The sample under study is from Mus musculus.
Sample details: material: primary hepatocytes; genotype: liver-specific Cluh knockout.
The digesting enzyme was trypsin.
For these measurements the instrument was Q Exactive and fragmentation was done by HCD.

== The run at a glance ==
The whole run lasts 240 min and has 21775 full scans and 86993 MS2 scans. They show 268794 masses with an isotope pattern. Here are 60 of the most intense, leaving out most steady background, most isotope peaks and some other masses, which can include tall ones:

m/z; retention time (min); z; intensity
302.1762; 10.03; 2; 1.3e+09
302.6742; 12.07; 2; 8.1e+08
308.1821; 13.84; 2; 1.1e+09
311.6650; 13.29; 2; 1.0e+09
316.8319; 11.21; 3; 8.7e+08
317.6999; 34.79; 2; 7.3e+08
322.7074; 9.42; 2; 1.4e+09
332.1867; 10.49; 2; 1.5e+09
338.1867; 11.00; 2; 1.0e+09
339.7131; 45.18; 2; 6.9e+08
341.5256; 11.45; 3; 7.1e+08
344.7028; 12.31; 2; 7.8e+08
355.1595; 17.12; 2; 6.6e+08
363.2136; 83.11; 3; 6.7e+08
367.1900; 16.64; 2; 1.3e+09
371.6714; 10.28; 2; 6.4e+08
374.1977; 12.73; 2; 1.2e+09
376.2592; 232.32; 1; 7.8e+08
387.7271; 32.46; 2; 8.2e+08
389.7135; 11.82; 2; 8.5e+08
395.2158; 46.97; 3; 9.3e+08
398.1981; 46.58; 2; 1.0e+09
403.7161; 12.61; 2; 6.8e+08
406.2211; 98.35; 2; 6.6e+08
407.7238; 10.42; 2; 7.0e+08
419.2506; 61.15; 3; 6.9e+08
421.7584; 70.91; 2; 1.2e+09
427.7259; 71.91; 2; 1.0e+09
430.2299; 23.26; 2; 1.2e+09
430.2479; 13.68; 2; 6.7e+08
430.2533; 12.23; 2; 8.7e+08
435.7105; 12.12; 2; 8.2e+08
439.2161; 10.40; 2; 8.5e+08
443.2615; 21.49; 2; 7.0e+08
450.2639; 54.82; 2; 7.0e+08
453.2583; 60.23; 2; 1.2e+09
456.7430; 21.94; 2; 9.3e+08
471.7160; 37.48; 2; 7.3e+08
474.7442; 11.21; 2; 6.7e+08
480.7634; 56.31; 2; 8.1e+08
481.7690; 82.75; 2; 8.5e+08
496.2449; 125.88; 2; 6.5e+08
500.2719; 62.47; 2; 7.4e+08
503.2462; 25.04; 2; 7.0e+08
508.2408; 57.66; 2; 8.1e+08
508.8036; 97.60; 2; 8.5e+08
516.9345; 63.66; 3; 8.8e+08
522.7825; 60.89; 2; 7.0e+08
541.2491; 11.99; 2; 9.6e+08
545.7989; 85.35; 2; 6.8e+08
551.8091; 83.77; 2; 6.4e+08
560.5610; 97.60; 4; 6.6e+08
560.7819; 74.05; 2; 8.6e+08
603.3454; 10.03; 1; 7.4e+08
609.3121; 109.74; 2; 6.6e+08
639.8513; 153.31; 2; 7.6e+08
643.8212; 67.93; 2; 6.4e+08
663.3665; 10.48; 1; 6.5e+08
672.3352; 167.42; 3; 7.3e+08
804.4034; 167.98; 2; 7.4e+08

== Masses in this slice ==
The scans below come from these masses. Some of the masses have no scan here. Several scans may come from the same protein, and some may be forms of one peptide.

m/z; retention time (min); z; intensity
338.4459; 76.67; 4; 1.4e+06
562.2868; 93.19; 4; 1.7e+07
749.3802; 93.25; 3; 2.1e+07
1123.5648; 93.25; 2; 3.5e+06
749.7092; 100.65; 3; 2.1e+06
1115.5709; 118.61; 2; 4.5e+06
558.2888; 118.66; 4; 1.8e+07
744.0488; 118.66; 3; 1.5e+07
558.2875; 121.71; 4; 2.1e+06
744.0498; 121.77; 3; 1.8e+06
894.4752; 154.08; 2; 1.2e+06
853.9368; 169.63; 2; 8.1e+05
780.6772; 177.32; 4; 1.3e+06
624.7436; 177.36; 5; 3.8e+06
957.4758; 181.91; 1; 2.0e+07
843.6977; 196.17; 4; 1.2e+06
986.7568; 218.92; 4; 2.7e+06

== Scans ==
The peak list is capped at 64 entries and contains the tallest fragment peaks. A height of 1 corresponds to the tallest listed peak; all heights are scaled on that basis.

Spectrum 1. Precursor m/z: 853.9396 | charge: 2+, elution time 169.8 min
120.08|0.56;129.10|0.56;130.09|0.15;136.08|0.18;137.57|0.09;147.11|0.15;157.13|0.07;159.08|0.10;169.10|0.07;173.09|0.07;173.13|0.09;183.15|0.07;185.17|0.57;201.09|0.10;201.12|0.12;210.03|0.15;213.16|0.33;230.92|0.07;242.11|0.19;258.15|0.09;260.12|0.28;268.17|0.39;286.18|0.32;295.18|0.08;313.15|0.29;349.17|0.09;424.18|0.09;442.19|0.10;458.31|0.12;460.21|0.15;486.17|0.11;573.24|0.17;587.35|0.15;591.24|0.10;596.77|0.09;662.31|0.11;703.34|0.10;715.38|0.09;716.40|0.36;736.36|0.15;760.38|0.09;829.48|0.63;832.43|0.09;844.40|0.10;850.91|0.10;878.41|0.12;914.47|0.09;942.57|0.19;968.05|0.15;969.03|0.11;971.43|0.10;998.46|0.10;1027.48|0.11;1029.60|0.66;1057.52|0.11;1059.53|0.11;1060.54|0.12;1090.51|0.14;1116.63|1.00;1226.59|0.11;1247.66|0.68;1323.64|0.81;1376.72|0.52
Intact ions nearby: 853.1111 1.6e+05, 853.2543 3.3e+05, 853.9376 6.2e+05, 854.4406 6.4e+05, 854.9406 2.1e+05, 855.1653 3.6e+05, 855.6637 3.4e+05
Suggested sequence: TGTAEMSSILEERILG, 99%
Peak annotations:
m/z 159.08: b2
m/z 173.09: internal-TA
m/z 173.13: internal-SI-CO
m/z 201.09: internal-AE
m/z 201.12: internal-SI
m/z 242.11: b3-H2O
m/z 260.12: b3
m/z 313.15: b4-H2O
m/z 442.19: b5-H2O
m/z 458.31: y4
m/z 460.21: b5
m/z 573.24: b6-H2O
m/z 587.35: y5
m/z 591.24: b6
m/z 703.34: b13^2
m/z 715.38: y13-H2O^2
m/z 716.40: y6
m/z 829.48: y7
m/z 878.41: b9
m/z 942.57: y8
m/z 1029.60: y9
m/z 1116.63: y10
m/z 1247.66: y11
m/z 1376.72: y12

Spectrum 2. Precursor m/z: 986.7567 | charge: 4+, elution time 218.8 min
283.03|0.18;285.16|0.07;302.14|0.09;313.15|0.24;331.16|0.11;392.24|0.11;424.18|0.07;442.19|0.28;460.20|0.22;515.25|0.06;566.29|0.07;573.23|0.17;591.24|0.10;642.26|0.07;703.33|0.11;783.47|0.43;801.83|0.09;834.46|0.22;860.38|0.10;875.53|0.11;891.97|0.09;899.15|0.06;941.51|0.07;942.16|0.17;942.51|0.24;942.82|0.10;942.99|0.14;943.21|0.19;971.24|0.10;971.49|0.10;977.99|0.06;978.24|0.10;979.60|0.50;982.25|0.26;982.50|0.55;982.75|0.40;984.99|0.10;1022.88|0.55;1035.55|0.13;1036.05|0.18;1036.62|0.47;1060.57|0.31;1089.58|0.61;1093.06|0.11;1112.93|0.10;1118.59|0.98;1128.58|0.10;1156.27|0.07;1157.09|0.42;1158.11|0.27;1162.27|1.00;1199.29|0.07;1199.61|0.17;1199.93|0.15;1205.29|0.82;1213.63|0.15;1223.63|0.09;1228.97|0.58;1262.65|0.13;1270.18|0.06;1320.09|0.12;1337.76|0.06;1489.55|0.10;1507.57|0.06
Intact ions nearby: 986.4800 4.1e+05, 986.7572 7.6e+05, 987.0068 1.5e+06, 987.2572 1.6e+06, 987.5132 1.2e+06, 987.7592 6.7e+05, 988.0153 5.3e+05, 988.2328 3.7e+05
Suggested sequence: TGTAEMSSILEERILGADTSVDLEETGRVLSIGD(-h2o)GIAR, 35%; or TGTAEMSSILEERILGADTSVDLEETGRVLS(-h2o)IGDGIAR, 10%; or TGTAEMSSILEERILGADTSVDLEET(-h2o)GRVLSIGDGIAR, 10%; or TGTAEMSSILEERILGADTSVDLE(-h2o)ETGRVLSIGDGIAR, 10%
Peak annotations for the first candidate:
m/z 302.14: internal-TAE
m/z 313.15: b4-H2O
m/z 331.16: b4
m/z 442.19: b5-H2O
m/z 460.20: b5
m/z 573.23: b6-H2O
m/z 591.24: b6
m/z 703.33: b13^2
m/z 834.46: y16^2
m/z 860.38: b9-H2O
m/z 891.97: y17^2
m/z 899.15: y26^3
m/z 941.51: y18^2
m/z 942.16: y27^3
m/z 982.25: parent-H2O^4
m/z 982.50: parent-NH3^4
m/z 982.75: parent-NH3^4 M+1
m/z 1022.88: y29^3
m/z 1035.55: y20^2
m/z 1036.05: y20^2 M+1
m/z 1060.57: y30^3
m/z 1089.58: y31^3
m/z 1093.06: y21^2
m/z 1118.59: y32^3
m/z 1128.58: y22^2
m/z 1157.09: y23^2
m/z 1162.27: y33^3
m/z 1205.29: y34^3
m/z 1213.63: y24^2
m/z 1228.97: y35^3
m/z 1262.65: y36^3
m/z 1270.18: y25^2

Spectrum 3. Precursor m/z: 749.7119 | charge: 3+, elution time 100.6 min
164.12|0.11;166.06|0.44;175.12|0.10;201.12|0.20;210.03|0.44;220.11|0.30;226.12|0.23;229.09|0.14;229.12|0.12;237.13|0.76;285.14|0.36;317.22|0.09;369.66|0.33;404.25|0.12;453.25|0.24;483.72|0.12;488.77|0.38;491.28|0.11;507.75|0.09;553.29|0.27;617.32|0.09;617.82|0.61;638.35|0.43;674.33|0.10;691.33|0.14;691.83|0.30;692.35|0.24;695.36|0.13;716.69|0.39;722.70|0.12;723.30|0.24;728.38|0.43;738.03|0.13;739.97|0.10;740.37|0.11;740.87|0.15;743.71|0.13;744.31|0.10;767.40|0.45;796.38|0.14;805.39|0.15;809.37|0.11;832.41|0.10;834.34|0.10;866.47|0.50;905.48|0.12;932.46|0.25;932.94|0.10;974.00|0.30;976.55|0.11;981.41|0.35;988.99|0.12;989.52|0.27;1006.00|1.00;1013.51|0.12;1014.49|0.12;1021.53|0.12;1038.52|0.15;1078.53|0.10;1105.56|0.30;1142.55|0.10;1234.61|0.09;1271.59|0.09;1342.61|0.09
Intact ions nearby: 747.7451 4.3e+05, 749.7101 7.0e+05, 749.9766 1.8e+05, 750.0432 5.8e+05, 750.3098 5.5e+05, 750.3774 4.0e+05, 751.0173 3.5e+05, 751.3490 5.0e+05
Suggested sequence: VHGLRN(deam)VQAEEM(ox)VEFSSGLK, 55%; or VHGLRNVQ(deam)AEEM(ox)VEFSSGLK, 45%
Peak annotations for the first candidate:
m/z 237.13: b2
m/z 317.22: y3
m/z 404.25: y4
m/z 453.25: b8^2
m/z 488.77: b9^2
m/z 491.28: y5
m/z 553.29: b10^2
m/z 617.82: b11^2
m/z 638.35: y6
m/z 691.33: b12^2
m/z 716.69: y19^3
m/z 728.38: parent-CH4SO^3
m/z 740.87: b13^2
m/z 743.71: parent-H2O^3
m/z 767.40: y7
m/z 796.38: b14-H2O^2
m/z 805.39: b14^2
m/z 866.47: y8
m/z 974.00: y18-CH4SO^2
m/z 976.55: b9
m/z 1006.00: y18^2
m/z 1013.51: y9
m/z 1142.55: y10
m/z 1271.59: y11

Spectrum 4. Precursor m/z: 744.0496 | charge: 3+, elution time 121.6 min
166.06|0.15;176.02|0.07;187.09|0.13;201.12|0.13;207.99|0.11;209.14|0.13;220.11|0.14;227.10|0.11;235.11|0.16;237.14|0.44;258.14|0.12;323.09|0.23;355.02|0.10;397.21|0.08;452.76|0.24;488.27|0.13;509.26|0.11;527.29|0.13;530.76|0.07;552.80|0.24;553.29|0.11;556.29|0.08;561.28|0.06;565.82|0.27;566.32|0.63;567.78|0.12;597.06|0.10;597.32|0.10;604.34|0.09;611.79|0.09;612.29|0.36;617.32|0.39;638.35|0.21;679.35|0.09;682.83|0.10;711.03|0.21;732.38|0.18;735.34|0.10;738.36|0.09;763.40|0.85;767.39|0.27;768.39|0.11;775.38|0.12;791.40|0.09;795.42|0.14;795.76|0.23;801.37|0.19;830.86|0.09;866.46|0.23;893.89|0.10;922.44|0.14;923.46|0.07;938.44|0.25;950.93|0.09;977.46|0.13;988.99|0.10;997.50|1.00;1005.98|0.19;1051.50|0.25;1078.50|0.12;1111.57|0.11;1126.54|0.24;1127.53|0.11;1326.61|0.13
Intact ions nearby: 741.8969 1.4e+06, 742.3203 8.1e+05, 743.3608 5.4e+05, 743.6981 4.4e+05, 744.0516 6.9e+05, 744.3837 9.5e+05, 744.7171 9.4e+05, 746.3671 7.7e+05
Suggested sequence: VHGLRNVQAEEMVEFSSGLK, 90%
Peak annotations:
m/z 209.14: a2
m/z 237.14: b2
m/z 258.14: internal-SGL
m/z 452.76: b8^2
m/z 488.27: b9^2
m/z 552.80: b10^2
m/z 617.32: b11^2
m/z 638.35: y6
m/z 682.83: b12^2
m/z 711.03: y19^3
m/z 732.38: b13^2
m/z 767.39: y7
m/z 866.46: y8
m/z 977.46: b18-NH3^2
m/z 988.99: y18-NH3^2
m/z 997.50: y9
m/z 1126.54: y10

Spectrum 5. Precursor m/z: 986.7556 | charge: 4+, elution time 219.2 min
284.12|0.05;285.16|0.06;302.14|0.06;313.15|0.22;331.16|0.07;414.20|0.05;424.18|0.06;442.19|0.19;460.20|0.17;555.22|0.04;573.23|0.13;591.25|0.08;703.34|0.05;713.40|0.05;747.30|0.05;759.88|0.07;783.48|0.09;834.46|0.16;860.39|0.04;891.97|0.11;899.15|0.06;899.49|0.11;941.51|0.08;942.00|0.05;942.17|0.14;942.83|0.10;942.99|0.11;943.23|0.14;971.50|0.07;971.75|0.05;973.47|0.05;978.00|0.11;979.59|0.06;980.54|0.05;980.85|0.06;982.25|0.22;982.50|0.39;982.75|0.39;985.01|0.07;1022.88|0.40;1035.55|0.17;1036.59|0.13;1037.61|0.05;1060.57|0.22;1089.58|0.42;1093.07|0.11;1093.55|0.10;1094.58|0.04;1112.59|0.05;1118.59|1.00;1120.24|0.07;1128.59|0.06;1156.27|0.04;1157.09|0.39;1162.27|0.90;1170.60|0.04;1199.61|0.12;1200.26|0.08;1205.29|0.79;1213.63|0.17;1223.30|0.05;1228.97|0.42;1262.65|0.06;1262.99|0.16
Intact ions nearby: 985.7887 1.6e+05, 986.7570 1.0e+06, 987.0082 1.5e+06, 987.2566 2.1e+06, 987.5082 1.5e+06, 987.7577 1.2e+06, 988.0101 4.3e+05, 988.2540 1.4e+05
Suggested sequence: TGTAEMSSILEERILGADTSVDLEETGRVLSIGD(-h2o)GIAR, 40%; or TGTAEMSSILEERILGADTSVDLEETGRVLS(-h2o)IGDGIAR, 15%; or TGTAEMSSILEERILGADTSVDLEET(-h2o)GRVLSIGDGIAR, 15%; or TGTAEMSSILEERILGADTSVDLEE(-h2o)TGRVLSIGDGIAR, 10%
Peak annotations for the first candidate:
m/z 284.12: internal-TAE-H2O
m/z 302.14: internal-TAE
m/z 313.15: b4-H2O
m/z 331.16: b4
m/z 442.19: b5-H2O
m/z 460.20: b5
m/z 573.23: b6-H2O
m/z 591.25: b6
m/z 703.34: b13^2
m/z 713.40: y14^2
m/z 747.30: b8-H2O
m/z 759.88: b14^2
m/z 834.46: y16^2
m/z 860.39: b9-H2O
m/z 891.97: y17^2
m/z 899.15: y26^3
m/z 899.49: y26^3 M+1
m/z 941.51: y18^2
m/z 942.17: y27^3
m/z 973.47: b10-H2O
m/z 982.25: parent-H2O^4
m/z 982.50: parent-NH3^4
m/z 982.75: parent-NH3^4 M+1
m/z 1022.88: y29^3
m/z 1035.55: y20^2
m/z 1060.57: y30^3
m/z 1089.58: y31^3
m/z 1093.07: y21^2
m/z 1118.59: y32^3
m/z 1128.59: y22^2
m/z 1157.09: y23^2
m/z 1162.27: y33^3
m/z 1205.29: y34^3
m/z 1213.63: y24^2
m/z 1228.97: y35^3
m/z 1262.65: y36^3
m/z 1262.99: y36^3 M+1

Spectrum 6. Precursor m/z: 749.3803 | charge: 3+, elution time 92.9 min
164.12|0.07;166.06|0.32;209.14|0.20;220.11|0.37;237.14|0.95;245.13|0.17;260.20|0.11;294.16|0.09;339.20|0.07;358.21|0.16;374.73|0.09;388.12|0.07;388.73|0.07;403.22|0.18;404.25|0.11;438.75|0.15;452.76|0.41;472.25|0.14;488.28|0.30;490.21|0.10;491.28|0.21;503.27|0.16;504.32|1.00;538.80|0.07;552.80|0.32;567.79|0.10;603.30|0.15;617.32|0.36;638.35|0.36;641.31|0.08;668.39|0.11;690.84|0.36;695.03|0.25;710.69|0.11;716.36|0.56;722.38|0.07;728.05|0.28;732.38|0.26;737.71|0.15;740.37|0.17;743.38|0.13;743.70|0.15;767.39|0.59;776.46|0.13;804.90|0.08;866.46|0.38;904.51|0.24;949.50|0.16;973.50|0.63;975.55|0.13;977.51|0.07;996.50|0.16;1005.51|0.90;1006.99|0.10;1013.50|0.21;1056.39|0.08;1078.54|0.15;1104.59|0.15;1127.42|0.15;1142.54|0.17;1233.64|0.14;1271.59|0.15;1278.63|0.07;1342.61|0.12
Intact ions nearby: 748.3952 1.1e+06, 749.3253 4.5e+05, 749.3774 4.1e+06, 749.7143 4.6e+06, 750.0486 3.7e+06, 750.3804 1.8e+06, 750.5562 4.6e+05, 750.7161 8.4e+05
Against scan 4, the neutral mass is about 15.99 Da heavier. Shared peaks include that scan's b2, b8^2, b9^2, b10^2, b11^2, y6, y7 and y8. Moved by the same mass, divided by the ion's charge: scan 4's b12^2 to 690.84, b13^2 to 740.37, y9 to 1013.50, y10 to 1142.54, y19^3 to 716.36.
Suggested sequence: VHGLRNVQAEEM(ox)VEFSSGLK, 99%
Peak annotations:
m/z 209.14: a2
m/z 237.14: b2
m/z 260.20: y2
m/z 294.16: b3
m/z 339.20: b6^2
m/z 388.73: b7^2
m/z 404.25: y4
m/z 452.76: b8^2
m/z 488.28: b9^2
m/z 491.28: y5
m/z 552.80: b10^2
m/z 617.32: b11^2
m/z 638.35: y6
m/z 690.84: b12^2
m/z 716.36: y19^3
m/z 728.05: parent-CH4SO^3
m/z 740.37: b13^2
m/z 743.38: parent-H2O^3
m/z 743.70: parent-NH3^3
m/z 767.39: y7
m/z 776.46: b7
m/z 804.90: b14^2
m/z 866.46: y8
m/z 904.51: b8
m/z 949.50: y9-CH4SO
m/z 973.50: y18-CH4SO^2
m/z 975.55: b9
m/z 996.50: y18-H2O^2
m/z 1005.51: y18^2
m/z 1013.50: y9
m/z 1078.54: y10-CH4SO
m/z 1104.59: b10
m/z 1142.54: y10
m/z 1233.64: b11
m/z 1271.59: y11
m/z 1278.63: y12-CH4SO
m/z 1342.61: y12

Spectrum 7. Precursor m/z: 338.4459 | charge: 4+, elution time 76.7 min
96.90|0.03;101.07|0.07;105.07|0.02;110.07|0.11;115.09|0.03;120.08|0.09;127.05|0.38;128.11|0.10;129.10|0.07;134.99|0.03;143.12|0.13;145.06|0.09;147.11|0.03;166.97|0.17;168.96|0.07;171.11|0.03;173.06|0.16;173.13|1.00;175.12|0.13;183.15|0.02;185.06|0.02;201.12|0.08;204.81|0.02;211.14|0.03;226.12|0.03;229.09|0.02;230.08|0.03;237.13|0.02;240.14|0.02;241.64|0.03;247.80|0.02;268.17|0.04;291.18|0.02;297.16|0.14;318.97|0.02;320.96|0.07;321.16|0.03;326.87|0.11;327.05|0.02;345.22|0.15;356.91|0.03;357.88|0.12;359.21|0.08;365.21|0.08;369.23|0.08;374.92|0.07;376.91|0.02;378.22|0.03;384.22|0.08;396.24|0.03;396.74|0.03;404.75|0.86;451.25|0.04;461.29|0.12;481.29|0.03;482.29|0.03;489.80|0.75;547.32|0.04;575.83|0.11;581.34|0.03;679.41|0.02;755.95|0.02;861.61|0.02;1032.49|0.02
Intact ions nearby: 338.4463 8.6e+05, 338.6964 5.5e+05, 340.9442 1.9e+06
Suggested sequence: SIGDGIARVHGLR, 99%
Peak annotations:
m/z 110.07: Imm-H
m/z 143.12: internal-IG-CO
m/z 145.06: internal-GD-CO
m/z 171.11: internal-IG
m/z 173.06: internal-GD
m/z 173.13: a2
m/z 175.12: y1
m/z 201.12: b2
m/z 230.08: internal-GDG
m/z 237.13: internal-VH
m/z 240.14: b3-H2O
m/z 241.64: y4^2
m/z 291.18: y5^2
m/z 326.87: y9^3
m/z 345.22: y3
m/z 365.21: y10^3
m/z 369.23: y6^2
m/z 384.22: y11^3
m/z 396.24: y7-NH3^2
m/z 404.75: y7^2
m/z 461.29: y8^2
m/z 481.29: y9-NH3^2
m/z 482.29: y4
m/z 489.80: y9^2
m/z 547.32: y10^2
m/z 575.83: y11^2

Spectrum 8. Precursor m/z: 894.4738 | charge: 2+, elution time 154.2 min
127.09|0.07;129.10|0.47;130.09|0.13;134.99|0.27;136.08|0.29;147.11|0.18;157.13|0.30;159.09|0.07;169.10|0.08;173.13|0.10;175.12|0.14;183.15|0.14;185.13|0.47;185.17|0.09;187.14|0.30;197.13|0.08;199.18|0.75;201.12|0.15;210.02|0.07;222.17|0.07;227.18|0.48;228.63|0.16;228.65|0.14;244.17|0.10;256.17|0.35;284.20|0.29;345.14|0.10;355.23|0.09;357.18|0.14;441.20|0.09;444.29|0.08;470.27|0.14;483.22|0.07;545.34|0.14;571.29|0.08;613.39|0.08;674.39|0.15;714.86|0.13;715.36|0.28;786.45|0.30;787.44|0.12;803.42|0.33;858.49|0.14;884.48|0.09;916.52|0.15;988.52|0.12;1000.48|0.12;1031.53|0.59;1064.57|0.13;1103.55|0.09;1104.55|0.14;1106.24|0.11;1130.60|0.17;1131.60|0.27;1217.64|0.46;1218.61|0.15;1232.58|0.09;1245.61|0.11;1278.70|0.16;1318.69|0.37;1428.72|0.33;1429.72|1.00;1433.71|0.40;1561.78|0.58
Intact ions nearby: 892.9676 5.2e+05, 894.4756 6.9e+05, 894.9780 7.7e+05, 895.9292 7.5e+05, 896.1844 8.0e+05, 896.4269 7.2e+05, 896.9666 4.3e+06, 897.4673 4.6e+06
Suggested sequence: ILGADTSVDLEETGRVL, 99%
Peak annotations:
m/z 199.18: a2
m/z 227.18: b2
m/z 284.20: b3
m/z 345.14: internal-GADT
m/z 355.23: b4
m/z 357.18: internal-LGAD
m/z 444.29: y4
m/z 470.27: b5
m/z 545.34: y5
m/z 674.39: y6
m/z 803.42: y7
m/z 916.52: y8
m/z 1031.53: y9
m/z 1130.60: y10
m/z 1217.64: y11
m/z 1318.69: y12
m/z 1433.71: y13
m/z 1561.78: y15

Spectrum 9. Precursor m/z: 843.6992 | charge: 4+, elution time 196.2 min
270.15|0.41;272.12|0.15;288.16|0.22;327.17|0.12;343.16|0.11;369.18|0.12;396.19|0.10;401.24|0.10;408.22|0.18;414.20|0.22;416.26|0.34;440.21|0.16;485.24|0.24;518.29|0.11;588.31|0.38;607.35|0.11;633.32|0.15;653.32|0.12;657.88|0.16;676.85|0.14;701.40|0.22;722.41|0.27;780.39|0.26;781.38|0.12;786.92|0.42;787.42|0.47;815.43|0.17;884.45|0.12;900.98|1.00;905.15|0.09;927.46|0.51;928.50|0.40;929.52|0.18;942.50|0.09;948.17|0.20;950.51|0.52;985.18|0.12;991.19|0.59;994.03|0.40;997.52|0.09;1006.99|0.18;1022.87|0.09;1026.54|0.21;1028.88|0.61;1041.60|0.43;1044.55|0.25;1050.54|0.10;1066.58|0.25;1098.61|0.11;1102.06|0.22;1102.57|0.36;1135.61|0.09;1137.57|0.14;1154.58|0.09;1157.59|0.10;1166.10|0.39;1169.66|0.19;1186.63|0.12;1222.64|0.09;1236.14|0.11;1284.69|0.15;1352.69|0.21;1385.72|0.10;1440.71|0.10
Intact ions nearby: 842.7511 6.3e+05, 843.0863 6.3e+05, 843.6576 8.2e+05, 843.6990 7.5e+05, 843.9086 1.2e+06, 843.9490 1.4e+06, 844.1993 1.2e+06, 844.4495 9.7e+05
Suggested sequence: SSILEERILGADTSVDLEETGRVLSIGDGIAR, 99%
Peak annotations:
m/z 270.15: b3-H2O
m/z 288.16: b3
m/z 343.16: internal-IGDG
m/z 401.24: b4
m/z 408.22: b7^2
m/z 416.26: y4
m/z 588.31: y6
m/z 607.35: y12^2
m/z 657.88: y13^2
m/z 701.40: y7
m/z 722.41: y14^2
m/z 786.92: y15^2
m/z 787.42: y15^2 M+1
m/z 815.43: b7
m/z 900.98: y17^2
m/z 905.15: y26^3
m/z 928.50: b8
m/z 948.17: y27^3
m/z 950.51: y18^2
m/z 991.19: y28^3
m/z 994.03: y19^2
m/z 1028.88: y29^3
m/z 1041.60: b9
m/z 1044.55: y20^2
m/z 1066.58: y30^3
m/z 1098.61: b10
m/z 1102.06: y21^2
m/z 1102.57: y21^2 M+1
m/z 1137.57: y22^2
m/z 1157.59: y23-NH3^2
m/z 1166.10: y23^2
m/z 1169.66: b11
m/z 1222.64: y24^2
m/z 1236.14: b23^2
m/z 1284.69: b12
m/z 1385.72: b13

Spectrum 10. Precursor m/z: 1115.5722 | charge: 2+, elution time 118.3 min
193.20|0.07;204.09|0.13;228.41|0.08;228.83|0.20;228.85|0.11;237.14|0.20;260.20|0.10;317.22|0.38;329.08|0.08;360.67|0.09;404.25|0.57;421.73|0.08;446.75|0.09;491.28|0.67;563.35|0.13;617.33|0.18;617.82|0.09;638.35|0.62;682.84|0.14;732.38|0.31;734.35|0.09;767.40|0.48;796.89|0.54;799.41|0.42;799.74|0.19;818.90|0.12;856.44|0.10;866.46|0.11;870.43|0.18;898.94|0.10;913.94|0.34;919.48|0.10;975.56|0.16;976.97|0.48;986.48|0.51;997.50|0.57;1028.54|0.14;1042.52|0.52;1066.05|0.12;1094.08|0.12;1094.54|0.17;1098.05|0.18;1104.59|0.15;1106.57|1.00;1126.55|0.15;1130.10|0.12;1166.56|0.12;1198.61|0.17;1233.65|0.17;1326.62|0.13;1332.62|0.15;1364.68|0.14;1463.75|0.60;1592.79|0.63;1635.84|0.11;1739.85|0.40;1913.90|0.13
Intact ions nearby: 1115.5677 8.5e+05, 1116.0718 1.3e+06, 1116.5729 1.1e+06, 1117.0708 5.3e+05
Same neutral mass as scan 4, in a different charge state, but 3 min earlier. The peaks in common include scan 4's b11^2, b12^2, b13^2, y6, y7, y8, y9 and y10.
Suggested sequence: VHGLRNVQAEEMVEFSSGLK, 99%
Peak annotations:
m/z 237.14: b2
m/z 260.20: y2
m/z 317.22: y3
m/z 404.25: y4
m/z 491.28: y5
m/z 563.35: b5
m/z 617.33: b11^2
m/z 638.35: y6
m/z 682.84: b12^2
m/z 732.38: b13^2
m/z 767.40: y7
m/z 796.89: b14^2
m/z 866.46: y8
m/z 870.43: b15^2
m/z 913.94: b16^2
m/z 975.56: b9
m/z 976.97: b18-H2O^2
m/z 997.50: y9
m/z 1042.52: b19^2
m/z 1066.05: y19^2
m/z 1104.59: b10
m/z 1106.57: parent-H2O^2
m/z 1126.55: y10
m/z 1233.65: b11
m/z 1326.62: y12
m/z 1364.68: b12
m/z 1463.75: b13
m/z 1592.79: b14
m/z 1739.85: b15
m/z 1913.90: b17

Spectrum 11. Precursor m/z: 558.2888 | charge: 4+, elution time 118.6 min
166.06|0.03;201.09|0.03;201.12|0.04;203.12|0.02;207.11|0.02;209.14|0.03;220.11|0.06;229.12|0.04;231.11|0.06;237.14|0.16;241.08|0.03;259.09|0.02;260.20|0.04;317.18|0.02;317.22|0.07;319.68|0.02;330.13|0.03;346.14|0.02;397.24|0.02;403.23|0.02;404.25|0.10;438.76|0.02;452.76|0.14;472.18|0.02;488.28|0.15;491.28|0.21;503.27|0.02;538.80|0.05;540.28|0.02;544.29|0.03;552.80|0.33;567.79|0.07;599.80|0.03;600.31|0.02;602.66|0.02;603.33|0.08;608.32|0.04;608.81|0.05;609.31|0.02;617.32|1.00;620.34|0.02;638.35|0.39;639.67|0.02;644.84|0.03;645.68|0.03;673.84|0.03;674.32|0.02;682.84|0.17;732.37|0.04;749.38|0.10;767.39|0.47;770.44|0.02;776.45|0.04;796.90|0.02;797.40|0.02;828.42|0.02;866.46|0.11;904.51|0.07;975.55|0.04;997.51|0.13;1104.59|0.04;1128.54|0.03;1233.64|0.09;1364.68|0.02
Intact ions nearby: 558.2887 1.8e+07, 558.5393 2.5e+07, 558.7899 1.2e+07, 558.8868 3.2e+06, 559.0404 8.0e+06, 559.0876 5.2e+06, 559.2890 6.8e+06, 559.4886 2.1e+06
Same neutral mass as scan 4, in a different charge state, but 3 min earlier. The peaks in common include scan 4's b10^2, b11^2, b12^2, b13^2, y6, y7, y8 and y9.
Suggested sequence: VHGLRNVQAEEMVEFSSGLK, 99%
Peak annotations:
m/z 201.09: internal-AE
m/z 201.12: internal-VE-CO
m/z 203.12: internal-MV-CO
m/z 209.14: a2
m/z 229.12: internal-VE
m/z 231.11: internal-MV
m/z 237.14: b2
m/z 241.08: internal-EE-H2O
m/z 259.09: internal-EE
m/z 260.20: y2
m/z 317.22: y3
m/z 319.68: y6^2
m/z 330.13: internal-AEE
m/z 404.25: y4
m/z 452.76: b8^2
m/z 488.28: b9^2
m/z 491.28: y5
m/z 544.29: b10-NH3^2
m/z 552.80: b10^2
m/z 608.32: b11-H2O^2
m/z 608.81: b11-NH3^2
m/z 617.32: b11^2
m/z 620.34: y6-H2O
m/z 638.35: y6
m/z 673.84: b12-H2O^2
m/z 674.32: b12-NH3^2
m/z 682.84: b12^2
m/z 732.37: b13^2
m/z 749.38: y7-H2O
m/z 767.39: y7
m/z 776.45: b7
m/z 796.90: b14^2
m/z 797.40: b14^2 M+1
m/z 866.46: y8
m/z 904.51: b8
m/z 975.55: b9
m/z 997.51: y9
m/z 1104.59: b10
m/z 1233.64: b11
m/z 1364.68: b12

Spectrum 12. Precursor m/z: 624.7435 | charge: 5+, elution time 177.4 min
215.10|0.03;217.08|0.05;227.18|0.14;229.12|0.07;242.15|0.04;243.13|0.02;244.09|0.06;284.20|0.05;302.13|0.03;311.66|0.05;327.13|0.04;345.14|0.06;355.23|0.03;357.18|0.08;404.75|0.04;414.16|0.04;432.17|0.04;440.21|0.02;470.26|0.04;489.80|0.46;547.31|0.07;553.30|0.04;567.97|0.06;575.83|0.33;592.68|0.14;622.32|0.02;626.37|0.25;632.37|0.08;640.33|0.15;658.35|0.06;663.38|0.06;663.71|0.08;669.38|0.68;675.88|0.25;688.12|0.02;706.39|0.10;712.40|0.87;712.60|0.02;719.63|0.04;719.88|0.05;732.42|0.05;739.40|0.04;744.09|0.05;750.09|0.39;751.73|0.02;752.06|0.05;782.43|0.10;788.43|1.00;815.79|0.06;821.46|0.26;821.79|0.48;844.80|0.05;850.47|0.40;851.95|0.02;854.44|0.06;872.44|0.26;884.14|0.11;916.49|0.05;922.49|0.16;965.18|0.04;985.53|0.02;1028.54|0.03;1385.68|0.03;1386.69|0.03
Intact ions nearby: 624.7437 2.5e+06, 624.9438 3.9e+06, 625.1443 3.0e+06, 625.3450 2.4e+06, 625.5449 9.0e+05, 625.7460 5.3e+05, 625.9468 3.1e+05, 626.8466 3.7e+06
Relative to scan 8, this peptide measures about 1331.75 Da heavier. Shared peaks include that scan's b2, b3, b4 and b5.
Suggested sequence: ILGADTSVDLEETGRVLSIGDGIARVHGLR, 99%
Peak annotations:
m/z 215.10: internal-VD
m/z 217.08: internal-DT
m/z 227.18: b2
m/z 229.12: internal-DL
m/z 242.15: internal-LGA
m/z 243.13: internal-LE
m/z 244.09: internal-GAD
m/z 284.20: b3
m/z 302.13: internal-SVD
m/z 345.14: internal-GADT
m/z 355.23: b4
m/z 357.18: internal-LGAD
m/z 404.75: y7^2
m/z 470.26: b5
m/z 489.80: y9^2
m/z 547.31: y10^2
m/z 553.30: b6-H2O
m/z 575.83: y11^2
m/z 592.68: y17^3
m/z 626.37: y18^3
m/z 632.37: y12^2
m/z 640.33: b7-H2O
m/z 658.35: b7
m/z 669.38: y19^3
m/z 675.88: y13^2
m/z 712.40: y20^3
m/z 732.42: y14^2
m/z 739.40: b8-H2O
m/z 750.09: y21^3
m/z 788.43: y22^3
m/z 821.46: y23^3
m/z 821.79: y23^3 M+1
m/z 850.47: y24^3
m/z 872.44: b9
m/z 884.14: y25^3
m/z 922.49: y26^3
m/z 965.18: y28^3

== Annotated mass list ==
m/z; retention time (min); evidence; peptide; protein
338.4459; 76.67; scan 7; SIGDGIARVHGLR; Atp5f1a
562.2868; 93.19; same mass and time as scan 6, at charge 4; VHGLRNVQAEEM(ox)VEFSSGLK; Atp5f1a
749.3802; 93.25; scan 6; VHGLRNVQAEEM(ox)VEFSSGLK; Atp5f1a
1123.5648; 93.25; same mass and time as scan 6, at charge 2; VHGLRNVQAEEM(ox)VEFSSGLK; Atp5f1a
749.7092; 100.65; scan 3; VHGLRN(deam)VQAEEM(ox)VEFSSGLK (site uncertain); Atp5f1a
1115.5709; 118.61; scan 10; VHGLRNVQAEEMVEFSSGLK; Atp5f1a
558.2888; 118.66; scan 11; VHGLRNVQAEEMVEFSSGLK; Atp5f1a
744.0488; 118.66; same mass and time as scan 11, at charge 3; VHGLRNVQAEEMVEFSSGLK; Atp5f1a
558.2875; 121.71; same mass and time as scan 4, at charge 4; VHGLRNVQAEEMVEFSSGLK; Atp5f1a
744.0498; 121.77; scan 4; VHGLRNVQAEEMVEFSSGLK; Atp5f1a
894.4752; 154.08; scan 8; ILGADTSVDLEETGRVL; Atp5f1a
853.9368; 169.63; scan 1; TGTAEMSSILEERILG; Atp5f1a
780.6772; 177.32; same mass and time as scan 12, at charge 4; ILGADTSVDLEETGRVLSIGDGIARVHGLR; Atp5f1a
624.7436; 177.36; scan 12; ILGADTSVDLEETGRVLSIGDGIARVHGLR; Atp5f1a
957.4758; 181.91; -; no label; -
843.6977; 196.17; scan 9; SSILEERILGADTSVDLEETGRVLSIGDGIAR; Atp5f1a
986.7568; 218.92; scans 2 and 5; TGTAEMSSILEERILGADTSVDLEETGRVLSIGD(-h2o)GIAR (only a guess); Atp5f1a, if the peptide is right

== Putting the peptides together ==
- Scans 1, 3, 4, 6, 7, 8, 9, 10, 11 and 12: 6 peptides of ATP synthase F(1) complex subunit alpha, mitochondrial (Atp5f1a, Q03265). These scans cover residues 46-103 of its 553 residues. Scans 2 and 5 may belong here too.